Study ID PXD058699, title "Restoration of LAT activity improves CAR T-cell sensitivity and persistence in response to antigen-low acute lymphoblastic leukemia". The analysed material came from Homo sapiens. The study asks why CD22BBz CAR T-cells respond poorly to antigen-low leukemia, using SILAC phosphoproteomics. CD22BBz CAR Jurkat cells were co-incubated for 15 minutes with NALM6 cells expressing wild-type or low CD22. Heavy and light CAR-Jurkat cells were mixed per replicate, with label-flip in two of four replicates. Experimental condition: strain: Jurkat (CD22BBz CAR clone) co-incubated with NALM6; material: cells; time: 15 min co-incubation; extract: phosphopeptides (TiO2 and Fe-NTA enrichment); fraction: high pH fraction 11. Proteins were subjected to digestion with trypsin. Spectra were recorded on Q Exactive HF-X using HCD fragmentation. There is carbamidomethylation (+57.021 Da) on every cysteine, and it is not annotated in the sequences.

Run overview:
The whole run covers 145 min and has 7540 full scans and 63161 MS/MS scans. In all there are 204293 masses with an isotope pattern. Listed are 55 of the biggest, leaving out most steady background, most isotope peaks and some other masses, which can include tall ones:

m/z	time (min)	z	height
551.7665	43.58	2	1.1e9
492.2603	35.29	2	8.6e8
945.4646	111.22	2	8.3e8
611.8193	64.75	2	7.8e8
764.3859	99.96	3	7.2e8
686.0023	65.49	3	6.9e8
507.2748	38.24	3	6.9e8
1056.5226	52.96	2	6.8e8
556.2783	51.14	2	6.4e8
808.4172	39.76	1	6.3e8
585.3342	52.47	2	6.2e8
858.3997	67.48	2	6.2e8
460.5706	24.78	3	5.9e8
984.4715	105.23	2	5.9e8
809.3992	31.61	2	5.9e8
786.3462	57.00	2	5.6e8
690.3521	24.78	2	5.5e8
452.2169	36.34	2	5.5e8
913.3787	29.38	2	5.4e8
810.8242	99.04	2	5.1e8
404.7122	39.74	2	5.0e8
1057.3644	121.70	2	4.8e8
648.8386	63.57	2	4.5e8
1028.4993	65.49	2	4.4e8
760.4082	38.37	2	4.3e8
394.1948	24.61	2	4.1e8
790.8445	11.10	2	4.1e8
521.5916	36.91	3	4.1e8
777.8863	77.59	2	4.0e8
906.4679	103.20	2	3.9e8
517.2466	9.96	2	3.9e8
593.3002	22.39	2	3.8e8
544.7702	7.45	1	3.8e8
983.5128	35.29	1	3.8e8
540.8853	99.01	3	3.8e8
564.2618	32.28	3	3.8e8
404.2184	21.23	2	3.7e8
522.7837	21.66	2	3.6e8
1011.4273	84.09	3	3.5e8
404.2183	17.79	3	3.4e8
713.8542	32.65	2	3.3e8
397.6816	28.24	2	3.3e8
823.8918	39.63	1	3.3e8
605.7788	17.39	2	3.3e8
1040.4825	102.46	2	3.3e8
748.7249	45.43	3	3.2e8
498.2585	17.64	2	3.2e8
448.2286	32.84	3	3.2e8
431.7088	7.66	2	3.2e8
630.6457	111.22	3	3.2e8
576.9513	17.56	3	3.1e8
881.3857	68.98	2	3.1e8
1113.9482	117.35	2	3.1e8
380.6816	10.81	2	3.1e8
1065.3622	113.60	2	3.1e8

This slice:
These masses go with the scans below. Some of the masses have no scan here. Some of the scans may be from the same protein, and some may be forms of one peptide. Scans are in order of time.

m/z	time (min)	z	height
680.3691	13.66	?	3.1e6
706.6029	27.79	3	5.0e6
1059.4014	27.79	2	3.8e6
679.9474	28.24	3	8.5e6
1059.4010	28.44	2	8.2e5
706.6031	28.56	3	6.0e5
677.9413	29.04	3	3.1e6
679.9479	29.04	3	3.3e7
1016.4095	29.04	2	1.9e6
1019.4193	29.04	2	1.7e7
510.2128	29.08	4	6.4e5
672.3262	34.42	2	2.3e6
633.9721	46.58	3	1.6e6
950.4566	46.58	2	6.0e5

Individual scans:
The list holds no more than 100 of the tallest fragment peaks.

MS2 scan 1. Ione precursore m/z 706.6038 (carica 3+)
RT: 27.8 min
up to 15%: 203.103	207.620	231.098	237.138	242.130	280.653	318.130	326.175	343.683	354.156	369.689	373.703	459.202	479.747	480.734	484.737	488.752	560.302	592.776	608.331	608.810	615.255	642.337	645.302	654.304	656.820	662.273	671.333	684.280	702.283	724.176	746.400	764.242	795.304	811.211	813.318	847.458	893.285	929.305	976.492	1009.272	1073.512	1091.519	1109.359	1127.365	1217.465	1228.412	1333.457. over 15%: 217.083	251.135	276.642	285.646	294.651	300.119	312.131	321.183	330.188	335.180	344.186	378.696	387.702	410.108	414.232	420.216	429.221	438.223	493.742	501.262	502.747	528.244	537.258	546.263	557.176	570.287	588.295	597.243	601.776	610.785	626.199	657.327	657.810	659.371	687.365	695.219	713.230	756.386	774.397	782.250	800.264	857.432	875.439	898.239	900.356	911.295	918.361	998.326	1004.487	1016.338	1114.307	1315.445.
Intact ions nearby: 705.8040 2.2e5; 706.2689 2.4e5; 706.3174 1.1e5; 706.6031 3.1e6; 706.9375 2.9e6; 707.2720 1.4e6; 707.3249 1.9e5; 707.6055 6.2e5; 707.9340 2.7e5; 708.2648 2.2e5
Explained peaks: 410.108: y3, 557.176: y4, 724.176: y5, 811.211: y6, 898.239: y7, 1114.307: y9, 414.232: b4, 207.620: b4++, 501.262: b5, 251.135: b5++, 588.295: b6, 294.651: b6++, 687.365: b7, 344.186: b7++, 774.397: b8, 387.702: b8++, 875.439: b9, 438.223: b9++, 1004.487: b10, 502.747: b10++, 1091.519: b11, 546.263: b11++, 610.785: b12++, 654.304: b13++, 312.131: y3-H3PO4, 459.202: y4-H3PO4, 626.199: y5-H3PO4, 713.230: y6-H3PO4, 800.264: y7-H3PO4, 929.305: y8-H3PO4, 1009.272: y8-H2O, 1016.338: y9-H3PO4, 1333.457: y12-H3PO4, 242.130: b5-H2O++, 570.287: b6-H2O, 285.646: b6-H2O++, 335.180: b7-H2O++, 756.386: b8-H2O, 378.696: b8-H2O++, 857.432: b9-H2O, 429.221: b9-H2O++, 493.742: b10-H2O++, 1073.512: b11-H2O, 537.258: b11-H2O++, 601.776: b12-H2O++, 560.302: a6, 659.371: a7, 746.400: a8, 976.492: a10, 203.103: int TE-CO, 217.083: int ES, 231.098: int TE, 300.119: int STE-H2O, 318.130: int STE
Candidate peptides: {"R(+6)GGHSSVSTESESSS(ph)FHSS(ph)": "85%", "R(+6)GGHSSVSTESESS(ph)SFHSS(ph)": "10%"}
Source protein: C-X-C chemokine receptor type 4 (CXCR4, P61073)

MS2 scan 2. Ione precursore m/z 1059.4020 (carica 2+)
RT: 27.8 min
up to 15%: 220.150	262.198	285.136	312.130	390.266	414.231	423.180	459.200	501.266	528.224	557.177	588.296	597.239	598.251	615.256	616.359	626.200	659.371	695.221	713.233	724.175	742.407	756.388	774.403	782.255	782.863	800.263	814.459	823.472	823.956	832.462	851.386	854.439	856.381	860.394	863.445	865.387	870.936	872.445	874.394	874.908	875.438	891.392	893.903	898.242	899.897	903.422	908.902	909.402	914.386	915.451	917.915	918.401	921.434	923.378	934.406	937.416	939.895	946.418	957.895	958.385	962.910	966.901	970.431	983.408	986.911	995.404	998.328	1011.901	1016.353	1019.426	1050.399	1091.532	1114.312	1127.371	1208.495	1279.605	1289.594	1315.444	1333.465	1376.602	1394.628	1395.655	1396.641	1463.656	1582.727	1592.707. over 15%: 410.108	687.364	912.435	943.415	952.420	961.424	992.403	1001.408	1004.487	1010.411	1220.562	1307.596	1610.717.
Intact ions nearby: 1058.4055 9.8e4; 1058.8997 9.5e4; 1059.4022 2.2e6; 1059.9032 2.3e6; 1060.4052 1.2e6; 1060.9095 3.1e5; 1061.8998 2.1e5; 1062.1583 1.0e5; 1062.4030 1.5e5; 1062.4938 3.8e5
Same neutral mass as scan 1, in a different charge state and at about the same time. A modification may sit on another residue here, which would move the fragments between the two sites. The peaks in common include scan 1's b8, b9, b10, y3, y4, y5, y7 and y9.
Explained peaks: 410.108: y3, 557.177: y4, 724.175: y5, 898.242: y7, 1114.312: y9, 220.150: b2, 414.231: b4, 501.266: b5, 588.296: b6, 687.364: b7, 774.403: b8, 875.438: b9, 1004.487: b10, 1220.562: b12, 1307.596: b13, 1394.628: b14, 923.378: b17++, 312.130: y3-H3PO4, 459.200: y4-H3PO4, 626.200: y5-H3PO4, 713.233: y6-H3PO4, 800.263: y7-H3PO4, 1333.465: y12-H3PO4, 756.388: b8-H2O, 1289.594: b13-H2O, 1463.656: b15-H3PO4, 1610.717: b16-H3PO4, 874.394: b17-H3PO4++, 957.895: b18-H3PO4++, 659.371: a7, 1279.605: a13, 1010.411: prec-H3PO4++, 1050.399: prec-H2O++
Candidate peptides: {"R(+6)GGHSSVSTESESSS(ph)FHS(ph)S": "95%"}
Source protein: C-X-C chemokine receptor type 4 (CXCR4, P61073)

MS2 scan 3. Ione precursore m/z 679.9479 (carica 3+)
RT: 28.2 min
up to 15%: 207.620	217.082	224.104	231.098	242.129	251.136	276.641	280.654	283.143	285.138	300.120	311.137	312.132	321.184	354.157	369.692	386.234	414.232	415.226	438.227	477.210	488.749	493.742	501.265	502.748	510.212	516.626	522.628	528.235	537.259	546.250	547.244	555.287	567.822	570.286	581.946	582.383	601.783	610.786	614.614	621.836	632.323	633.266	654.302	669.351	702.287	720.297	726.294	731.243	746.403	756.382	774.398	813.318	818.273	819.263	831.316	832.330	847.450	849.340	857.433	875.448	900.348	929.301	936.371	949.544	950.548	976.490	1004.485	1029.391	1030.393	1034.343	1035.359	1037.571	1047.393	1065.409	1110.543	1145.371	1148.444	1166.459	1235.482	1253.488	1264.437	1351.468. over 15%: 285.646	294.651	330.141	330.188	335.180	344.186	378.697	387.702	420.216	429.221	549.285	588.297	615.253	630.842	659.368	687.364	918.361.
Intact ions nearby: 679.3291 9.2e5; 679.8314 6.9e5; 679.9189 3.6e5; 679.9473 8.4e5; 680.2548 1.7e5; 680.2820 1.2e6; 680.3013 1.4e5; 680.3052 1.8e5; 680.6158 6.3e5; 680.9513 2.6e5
Explained peaks: 330.141: y3, 477.210: y4, 731.243: y6, 818.273: y7, 1034.343: y9, 1264.437: y11, 1351.468: y12, 414.232: b4, 207.620: b4++, 501.265: b5, 251.136: b5++, 588.297: b6, 294.651: b6++, 687.364: b7, 344.186: b7++, 774.398: b8, 387.702: b8++, 875.448: b9, 438.227: b9++, 1004.485: b10, 502.748: b10++, 610.786: b12++, 654.302: b13++, 312.132: y3-H2O, 633.266: y6-H3PO4, 720.297: y7-H3PO4, 849.340: y8-H3PO4, 929.301: y8-H2O, 936.371: y9-H3PO4, 1065.409: y10-H3PO4, 1145.371: y10-H2O, 1166.459: y11-H3PO4, 1253.488: y12-H3PO4, 242.129: b5-H2O++, 570.286: b6-H2O, 285.646: b6-H2O++, 669.351: b7-H2O, 335.180: b7-H2O++, 756.382: b8-H2O, 378.697: b8-H2O++, 857.433: b9-H2O, 429.221: b9-H2O++, 493.742: b10-H2O++, 537.259: b11-H2O++, 601.783: b12-H2O++, 386.234: a4, 659.368: a7, 746.403: a8, 847.450: a9, 976.490: a10, 217.082: int ES, 231.098: int TE, 285.138: int FH
Candidate peptides: {"R(+6)GGHSSVSTESESSS(ph)FHSS": "45%", "R(+6)GGHSSVSTESESS(ph)SFHSS": "40%", "R(+6)GGHSSVSTESESSSFHSS(ph)": "15%"}
Source protein: C-X-C chemokine receptor type 4 (CXCR4, P61073)

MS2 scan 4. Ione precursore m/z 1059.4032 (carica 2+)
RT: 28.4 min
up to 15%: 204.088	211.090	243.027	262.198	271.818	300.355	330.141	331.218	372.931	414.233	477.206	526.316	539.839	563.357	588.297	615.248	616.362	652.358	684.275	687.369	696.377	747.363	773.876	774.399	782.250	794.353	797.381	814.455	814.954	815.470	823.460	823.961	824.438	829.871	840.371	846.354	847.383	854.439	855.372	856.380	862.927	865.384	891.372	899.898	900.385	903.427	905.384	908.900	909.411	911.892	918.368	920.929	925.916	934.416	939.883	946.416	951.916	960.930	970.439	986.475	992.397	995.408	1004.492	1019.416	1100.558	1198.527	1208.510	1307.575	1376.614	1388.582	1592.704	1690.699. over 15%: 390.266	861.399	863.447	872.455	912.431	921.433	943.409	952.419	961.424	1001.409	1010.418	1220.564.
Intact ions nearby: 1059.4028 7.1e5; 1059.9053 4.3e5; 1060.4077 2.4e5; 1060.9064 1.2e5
Same neutral mass as scan 1, in a different charge state. A modification may sit on another residue here, which would move the fragments between the two sites. The peaks in common include scan 1's b4, b6, b7, b8 and b10.
Explained peaks: 330.141: y3, 477.206: y4, 414.233: b4, 588.297: b6, 687.369: b7, 774.399: b8, 1004.492: b10, 1220.564: b12, 1307.575: b13, 986.475: b10-H2O, 1376.614: b14-H3PO4, 1690.699: b16-H3PO4, 1010.418: prec-H3PO4++
Candidate peptides: {"R(+6)GGHSSVSTESESS(ph)S(ph)FHSS": "70%", "R(+6)GGHSSVSTESES(ph)SS(ph)FHSS": "10%"}
Source protein: C-X-C chemokine receptor type 4 (CXCR4, P61073)

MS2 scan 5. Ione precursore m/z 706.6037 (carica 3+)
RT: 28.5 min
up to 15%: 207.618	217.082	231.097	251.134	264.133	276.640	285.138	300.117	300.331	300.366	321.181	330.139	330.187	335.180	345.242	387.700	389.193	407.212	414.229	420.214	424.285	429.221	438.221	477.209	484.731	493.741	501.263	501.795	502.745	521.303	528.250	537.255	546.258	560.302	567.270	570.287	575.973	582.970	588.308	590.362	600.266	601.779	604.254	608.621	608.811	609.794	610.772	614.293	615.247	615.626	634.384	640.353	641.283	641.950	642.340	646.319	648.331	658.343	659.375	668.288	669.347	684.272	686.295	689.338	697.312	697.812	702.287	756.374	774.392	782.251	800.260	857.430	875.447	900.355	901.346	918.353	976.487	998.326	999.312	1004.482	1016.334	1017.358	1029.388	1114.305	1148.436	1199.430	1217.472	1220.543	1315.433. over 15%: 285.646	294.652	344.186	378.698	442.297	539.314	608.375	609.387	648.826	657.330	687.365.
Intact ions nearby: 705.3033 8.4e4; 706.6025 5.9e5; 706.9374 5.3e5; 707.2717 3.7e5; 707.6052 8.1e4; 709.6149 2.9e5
Explained peaks: 330.139: y3, 477.209: y4, 1114.305: y9, 414.229: b4, 207.618: b4++, 501.263: b5, 251.134: b5++, 294.652: b6++, 687.365: b7, 344.186: b7++, 774.392: b8, 387.700: b8++, 875.447: b9, 438.221: b9++, 1004.482: b10, 502.745: b10++, 546.258: b11++, 1220.543: b12, 610.772: b12++, 800.260: y7-H3PO4, 1016.334: y9-H3PO4, 570.287: b6-H2O, 285.646: b6-H2O++, 669.347: b7-H2O, 335.180: b7-H2O++, 756.374: b8-H2O, 378.698: b8-H2O++, 857.430: b9-H2O, 429.221: b9-H2O++, 493.741: b10-H2O++, 537.255: b11-H2O++, 601.779: b12-H2O++, 976.487: a10
Candidate peptides: {"R(+6)GGHSSVSTESES(ph)S(ph)SFHSS": "15%", "R(+6)GGHSSVSTESES(ph)SS(ph)FHSS": "15%", "R(+6)GGHSSVSTES(ph)ESS(ph)SFHSS": "15%", "R(+6)GGHSSVSTES(ph)ES(ph)SSFHSS": "15%"}
Source protein: C-X-C chemokine receptor type 4 (CXCR4, P61073), if the peptide is right

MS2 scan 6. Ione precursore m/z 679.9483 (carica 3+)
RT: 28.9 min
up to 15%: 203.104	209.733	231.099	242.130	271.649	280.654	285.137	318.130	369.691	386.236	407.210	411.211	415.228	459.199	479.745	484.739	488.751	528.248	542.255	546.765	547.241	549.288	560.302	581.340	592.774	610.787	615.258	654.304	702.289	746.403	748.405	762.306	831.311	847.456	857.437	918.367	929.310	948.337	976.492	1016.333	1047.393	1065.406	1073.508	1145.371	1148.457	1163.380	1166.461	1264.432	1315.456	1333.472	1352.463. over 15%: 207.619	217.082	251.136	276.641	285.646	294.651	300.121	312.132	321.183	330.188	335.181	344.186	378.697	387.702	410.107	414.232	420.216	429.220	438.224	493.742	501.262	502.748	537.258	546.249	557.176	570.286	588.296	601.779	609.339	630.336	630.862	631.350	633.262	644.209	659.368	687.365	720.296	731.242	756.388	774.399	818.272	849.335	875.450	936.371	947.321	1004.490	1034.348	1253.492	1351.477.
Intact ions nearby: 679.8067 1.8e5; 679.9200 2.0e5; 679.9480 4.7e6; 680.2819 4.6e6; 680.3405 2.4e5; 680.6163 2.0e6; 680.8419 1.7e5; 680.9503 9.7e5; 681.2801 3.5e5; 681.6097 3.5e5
Compared with scan 2, this peptide measures about 79.97 Da lighter. Shared peaks include that scan's b5, b6, b7, b8, b9, b10, y3 and y4. Moved by the same mass: that scan's y5 to 644.209, y7 to 818.272, y9 to 1034.348.
Explained peaks: 410.107: y3, 557.176: y4, 644.209: y5, 731.242: y6, 818.272: y7, 947.321: y8, 1034.348: y9, 1163.380: y10, 1264.432: y11, 1351.477: y12, 414.232: b4, 207.619: b4++, 501.262: b5, 251.136: b5++, 588.296: b6, 294.651: b6++, 687.365: b7, 344.186: b7++, 774.399: b8, 387.702: b8++, 875.450: b9, 438.224: b9++, 1004.490: b10, 502.748: b10++, 610.787: b12++, 654.304: b13++, 312.132: y3-H3PO4, 459.199: y4-H3PO4, 633.262: y6-H3PO4, 720.296: y7-H3PO4, 849.335: y8-H3PO4, 929.310: y8-H2O, 936.371: y9-H3PO4, 1016.333: y9-H2O, 1065.406: y10-H3PO4, 1145.371: y10-H2O, 1166.461: y11-H3PO4, 1253.492: y12-H3PO4, 1333.472: y12-H2O, 242.130: b5-H2O++, 570.286: b6-H2O, 285.646: b6-H2O++, 335.181: b7-H2O++, 756.388: b8-H2O, 378.697: b8-H2O++, 857.437: b9-H2O, 429.220: b9-H2O++, 493.742: b10-H2O++, 1073.508: b11-H2O, 537.258: b11-H2O++, 601.779: b12-H2O++, 386.236: a4, 560.302: a6, 659.368: a7, 746.403: a8, 976.492: a10, 203.104: int TE-CO, 217.082: int ES, 231.099: int TE, 285.137: int FH, 300.121: int STE-H2O, 318.130: int STE
Candidate peptides: {"R(+6)GGHSSVSTESESSSFHSS(ph)": "99%"}
Source protein: C-X-C chemokine receptor type 4 (CXCR4, P61073)

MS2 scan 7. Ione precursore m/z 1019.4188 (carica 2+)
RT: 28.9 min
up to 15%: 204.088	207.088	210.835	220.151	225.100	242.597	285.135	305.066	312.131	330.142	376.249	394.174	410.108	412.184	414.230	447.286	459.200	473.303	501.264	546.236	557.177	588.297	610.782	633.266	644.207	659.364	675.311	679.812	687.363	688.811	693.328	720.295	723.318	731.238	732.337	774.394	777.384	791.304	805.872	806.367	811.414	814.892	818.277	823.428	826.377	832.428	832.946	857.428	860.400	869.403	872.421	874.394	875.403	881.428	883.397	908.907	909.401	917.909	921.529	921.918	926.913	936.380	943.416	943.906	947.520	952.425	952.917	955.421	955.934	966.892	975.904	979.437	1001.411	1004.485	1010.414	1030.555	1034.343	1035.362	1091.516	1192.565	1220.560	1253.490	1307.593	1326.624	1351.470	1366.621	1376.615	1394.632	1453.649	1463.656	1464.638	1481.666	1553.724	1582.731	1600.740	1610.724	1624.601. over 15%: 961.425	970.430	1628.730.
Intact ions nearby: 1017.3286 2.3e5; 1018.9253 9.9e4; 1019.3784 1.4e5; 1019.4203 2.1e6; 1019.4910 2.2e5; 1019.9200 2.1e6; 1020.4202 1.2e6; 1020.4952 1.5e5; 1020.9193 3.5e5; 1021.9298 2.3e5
The same neutral mass as scan 6, at another charge and at about the same time. A modification may sit on another residue here, which would move the fragments between the two sites. The peaks in common include scan 6's b12++, y3, y4, y5, y6, y7, y9 and y12.
Explained peaks: 410.108: y3, 557.177: y4, 644.207: y5, 731.238: y6, 818.277: y7, 1034.343: y9, 1351.470: y12, 1624.601: y15, 220.151: b2, 414.230: b4, 501.264: b5, 588.297: b6, 687.363: b7, 774.394: b8, 1004.485: b10, 1091.516: b11, 1220.560: b12, 610.782: b12++, 1307.593: b13, 1394.632: b14, 1481.666: b15, 1628.730: b16, 883.397: b17++, 966.892: b18++, 312.131: y3-H3PO4, 459.200: y4-H3PO4, 546.236: y5-H3PO4, 633.266: y6-H3PO4, 720.295: y7-H3PO4, 936.380: y9-H3PO4, 1253.490: y12-H3PO4, 857.428: b9-H2O, 1376.615: b14-H2O, 688.811: b14-H2O++, 1463.656: b15-H2O, 1464.638: b15-NH3, 1610.724: b16-H2O, 805.872: b16-H2O++, 874.394: b17-H2O++, 917.909: b18-H3PO4++, 659.364: a7, 1192.565: a12, 1366.621: a14, 1600.740: a16, 970.430: prec-H3PO4++, 1010.414: prec-H2O++, 207.088: int HS-H2O, 225.100: int HS, 285.135: int FH, 305.066: int HS(ph), 806.367: b16-H2O++ M+1
Candidate peptides: {"R(+6)GGHSSVSTESESSSFHS(ph)S": "98%"}
Source protein: C-X-C chemokine receptor type 4 (CXCR4, P61073)

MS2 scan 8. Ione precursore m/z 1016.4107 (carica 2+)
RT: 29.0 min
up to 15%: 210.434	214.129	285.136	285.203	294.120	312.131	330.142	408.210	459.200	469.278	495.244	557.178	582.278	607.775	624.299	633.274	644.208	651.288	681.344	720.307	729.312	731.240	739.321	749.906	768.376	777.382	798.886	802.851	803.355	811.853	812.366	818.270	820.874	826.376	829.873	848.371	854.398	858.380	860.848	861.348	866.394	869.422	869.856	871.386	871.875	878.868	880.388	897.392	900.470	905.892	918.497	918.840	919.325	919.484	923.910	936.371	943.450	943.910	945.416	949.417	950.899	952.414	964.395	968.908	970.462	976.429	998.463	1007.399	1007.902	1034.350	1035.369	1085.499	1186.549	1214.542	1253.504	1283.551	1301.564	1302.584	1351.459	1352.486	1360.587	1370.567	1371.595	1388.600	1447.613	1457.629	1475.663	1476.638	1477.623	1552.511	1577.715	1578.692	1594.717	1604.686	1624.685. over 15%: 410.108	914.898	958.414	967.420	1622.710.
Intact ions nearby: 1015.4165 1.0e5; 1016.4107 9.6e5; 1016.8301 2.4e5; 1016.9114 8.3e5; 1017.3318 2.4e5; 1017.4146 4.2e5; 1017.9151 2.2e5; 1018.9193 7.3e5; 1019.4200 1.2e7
Compared with scan 7, the neutral mass is about 6.02 Da lighter. The peaks in common include that scan's y3, y4, y5, y6, y7, y9 and y12. Shifted by that mass: scan 7's b2 to 214.129, b4 to 408.210, b5 to 495.244, b6 to 582.278, b7 to 681.344.
Explained peaks: 410.108: y3, 557.178: y4, 644.208: y5, 731.240: y6, 818.270: y7, 1034.350: y9, 1351.459: y12, 214.129: b2, 408.210: b4, 495.244: b5, 582.278: b6, 681.344: b7, 768.376: b8, 869.422: b9, 998.463: b10, 1085.499: b11, 1214.542: b12, 607.775: b12++, 1301.564: b13, 651.288: b13++, 1388.600: b14, 1622.710: b16, 811.853: b16++, 880.388: b17++, 312.131: y3-H3PO4, 459.200: y4-H3PO4, 936.371: y9-H3PO4, 1253.504: y12-H3PO4, 860.848: y17-H3PO4++, 1283.551: b13-H2O, 1457.629: b15-H2O, 729.312: b15-H2O++, 1604.686: b16-H2O, 802.851: b16-H2O++, 871.386: b17-H2O++, 871.875: b17-NH3++, 914.898: b18-H3PO4++, 1186.549: a12, 1594.717: a16, 967.420: prec-H3PO4++, 1007.399: prec-H2O++, 1007.902: prec-NH3++, 285.136: int FH, 803.355: b16-H2O++ M+1, 861.348: y17-H3PO4++ M+1
Candidate peptides: {"RGGHSSVSTESESSSFHS(ph)S": "98%"}
Source protein: C-X-C chemokine receptor type 4 (CXCR4, P61073)

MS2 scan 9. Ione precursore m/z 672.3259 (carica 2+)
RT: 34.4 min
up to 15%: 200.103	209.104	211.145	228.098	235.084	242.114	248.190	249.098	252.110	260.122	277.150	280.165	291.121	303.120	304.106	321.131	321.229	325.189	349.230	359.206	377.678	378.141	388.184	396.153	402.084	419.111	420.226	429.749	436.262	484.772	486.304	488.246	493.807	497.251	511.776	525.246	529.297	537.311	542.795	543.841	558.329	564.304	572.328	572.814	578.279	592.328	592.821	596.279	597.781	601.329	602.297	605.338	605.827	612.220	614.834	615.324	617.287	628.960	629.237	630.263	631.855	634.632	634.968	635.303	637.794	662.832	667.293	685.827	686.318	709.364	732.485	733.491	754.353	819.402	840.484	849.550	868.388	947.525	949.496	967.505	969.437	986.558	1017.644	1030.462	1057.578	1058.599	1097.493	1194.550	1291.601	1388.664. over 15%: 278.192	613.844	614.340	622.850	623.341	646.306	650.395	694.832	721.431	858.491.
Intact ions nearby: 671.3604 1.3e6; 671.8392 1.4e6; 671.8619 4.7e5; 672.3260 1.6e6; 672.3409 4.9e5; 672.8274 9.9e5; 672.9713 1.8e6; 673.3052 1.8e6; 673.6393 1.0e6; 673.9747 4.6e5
Explained peaks: 819.402: y7, 578.279: y10++, 260.122: b3, 388.184: b4, 525.246: b5, 596.279: b6, 709.364: b7, 349.230: y3-H3PO4, 436.262: y4-H3PO4, 537.311: y5-H3PO4, 617.287: y5-H2O, 650.395: y6-H3PO4, 721.431: y7-H3PO4, 858.491: y8-H3PO4, 429.749: y8-H3PO4++, 986.558: y9-H3PO4, 1057.578: y10-H3PO4, 529.297: y10-H3PO4++, 572.814: y11-H3PO4++, 242.114: b3-H2O, 497.251: a5, 623.341: prec-H3PO4++
Candidate peptides: {"TSAQHALTSVS(ph)R(+6)": "65%", "TSAQHALTS(ph)VSR(+6)": "30%"}
Source protein: C-X-C chemokine receptor type 4 (CXCR4, P61073)

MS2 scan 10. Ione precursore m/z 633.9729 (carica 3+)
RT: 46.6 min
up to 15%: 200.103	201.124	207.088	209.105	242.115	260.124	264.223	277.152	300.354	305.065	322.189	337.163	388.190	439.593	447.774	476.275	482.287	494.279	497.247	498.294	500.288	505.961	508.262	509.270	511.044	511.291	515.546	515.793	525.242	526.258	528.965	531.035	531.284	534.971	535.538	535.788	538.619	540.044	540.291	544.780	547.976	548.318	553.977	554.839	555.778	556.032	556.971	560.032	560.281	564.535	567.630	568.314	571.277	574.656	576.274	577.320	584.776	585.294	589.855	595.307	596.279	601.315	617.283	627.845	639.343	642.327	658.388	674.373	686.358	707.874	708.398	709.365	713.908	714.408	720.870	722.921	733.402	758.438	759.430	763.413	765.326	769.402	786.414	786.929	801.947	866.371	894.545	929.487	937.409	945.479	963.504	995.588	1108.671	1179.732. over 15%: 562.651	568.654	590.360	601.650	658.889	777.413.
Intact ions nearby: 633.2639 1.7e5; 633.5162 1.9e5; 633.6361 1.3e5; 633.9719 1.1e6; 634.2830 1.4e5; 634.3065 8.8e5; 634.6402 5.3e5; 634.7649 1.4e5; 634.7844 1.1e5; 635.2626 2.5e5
Explained peaks: 264.223: y2, 571.277: y15+++, 260.124: b3, 525.242: b5, 596.279: b6, 709.365: b7, 639.343: y12-H3PO4++, 707.874: y13-H3PO4++, 242.115: b3-H2O, 686.358: b14-H3PO4++, 497.247: a5, 601.315: prec-H3PO4+++, 601.650: prec-H3PO4+++ M+1
Candidate peptides: {"TSAQHALTS(ph)VSR(+6)GSS(ph)LK(+4)": "15%", "TSAQHALTSVS(ph)R(+6)GSS(ph)LK(+4)": "15%", "TSAQHALTSVSR(+6)GS(ph)S(ph)LK(+4)": "10%", "TSAQHALT(ph)SVSR(+6)GSS(ph)LK(+4)": "10%"}
Source protein: C-X-C chemokine receptor type 4 (CXCR4, P61073), if the peptide is right

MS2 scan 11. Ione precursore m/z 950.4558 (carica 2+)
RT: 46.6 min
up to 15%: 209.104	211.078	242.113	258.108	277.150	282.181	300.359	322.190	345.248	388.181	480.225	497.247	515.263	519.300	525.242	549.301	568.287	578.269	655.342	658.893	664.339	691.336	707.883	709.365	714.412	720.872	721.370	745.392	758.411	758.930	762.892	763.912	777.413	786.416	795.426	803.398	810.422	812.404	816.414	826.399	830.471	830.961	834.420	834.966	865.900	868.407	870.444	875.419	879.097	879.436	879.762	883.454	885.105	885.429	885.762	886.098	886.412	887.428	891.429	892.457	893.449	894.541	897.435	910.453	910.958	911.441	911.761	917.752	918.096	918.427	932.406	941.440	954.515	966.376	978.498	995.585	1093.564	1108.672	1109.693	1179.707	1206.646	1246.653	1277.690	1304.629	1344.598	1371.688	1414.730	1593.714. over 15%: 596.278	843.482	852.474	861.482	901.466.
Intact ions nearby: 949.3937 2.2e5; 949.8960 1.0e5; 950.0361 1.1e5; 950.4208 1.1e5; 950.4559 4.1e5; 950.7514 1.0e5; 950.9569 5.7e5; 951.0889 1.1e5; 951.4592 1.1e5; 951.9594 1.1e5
Explained peaks: 1304.629: y11, 388.181: b4, 525.242: b5, 596.278: b6, 709.365: b7, 810.422: b8, 897.435: b9, 1093.564: y10-H3PO4, 1206.646: y11-H3PO4, 1277.690: y12-H3PO4, 1414.730: y13-H3PO4, 707.883: y13-H3PO4++, 891.429: y16-NH3++, 242.113: b3-H2O, 578.269: b6-H2O, 879.436: b9-H2O, 978.498: b10-H2O, 1371.688: b14-H3PO4, 826.399: b16-H3PO4++, 497.247: a5, 568.287: a6, 901.466: prec-H3PO4++, 941.440: prec-H2O++, 322.190: int HAL
Candidate peptides: {"TSAQHALTSVS(ph)R(+6)GSS(ph)LK(+4)": "20%", "TSAQHALTS(ph)VSR(+6)GSS(ph)LK(+4)": "15%", "TSAQHALTSVSR(+6)GS(ph)S(ph)LK(+4)": "15%", "TSAQHALTSVS(ph)R(+6)GS(ph)SLK(+4)": "10%"}
Source protein: C-X-C chemokine receptor type 4 (CXCR4, P61073), if the peptide is right

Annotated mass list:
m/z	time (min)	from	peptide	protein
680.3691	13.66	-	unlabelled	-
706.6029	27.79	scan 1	R(+6)GGHSSVSTESESSS(ph)FHSS(ph) (site uncertain)	CXCR4
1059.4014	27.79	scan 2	R(+6)GGHSSVSTESESSS(ph)FHS(ph)S	CXCR4
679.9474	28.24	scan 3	R(+6)GGHSSVSTESESSS(ph)FHSS (site uncertain)	CXCR4
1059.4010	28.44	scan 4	R(+6)GGHSSVSTESESS(ph)S(ph)FHSS (site uncertain)	CXCR4
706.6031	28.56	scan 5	R(+6)GGHSSVSTESES(ph)S(ph)SFHSS (only a guess)	CXCR4, if the peptide is right
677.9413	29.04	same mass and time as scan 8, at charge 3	RGGHSSVSTESESSSFHS(ph)S	CXCR4
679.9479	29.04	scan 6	R(+6)GGHSSVSTESESSSFHSS(ph)	CXCR4
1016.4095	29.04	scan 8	RGGHSSVSTESESSSFHS(ph)S	CXCR4
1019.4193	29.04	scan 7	R(+6)GGHSSVSTESESSSFHS(ph)S	CXCR4
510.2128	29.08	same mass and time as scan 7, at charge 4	R(+6)GGHSSVSTESESSSFHS(ph)S	CXCR4
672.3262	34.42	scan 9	TSAQHALTSVS(ph)R(+6) (site uncertain)	CXCR4
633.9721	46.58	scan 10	TSAQHALTS(ph)VSR(+6)GSS(ph)LK(+4) (only a guess)	CXCR4, if the peptide is right
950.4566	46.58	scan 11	TSAQHALTSVS(ph)R(+6)GSS(ph)LK(+4) (only a guess)	CXCR4, if the peptide is right

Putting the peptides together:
- Scans 1, 2, 3, 4, 6, 7, 8 and 9: 2 peptides of C-X-C chemokine receptor type 4 (CXCR4, P61073). These scans cover residues 311-322 and 334-352 of its 352 residues. Scans 5, 10 and 11 may belong here too.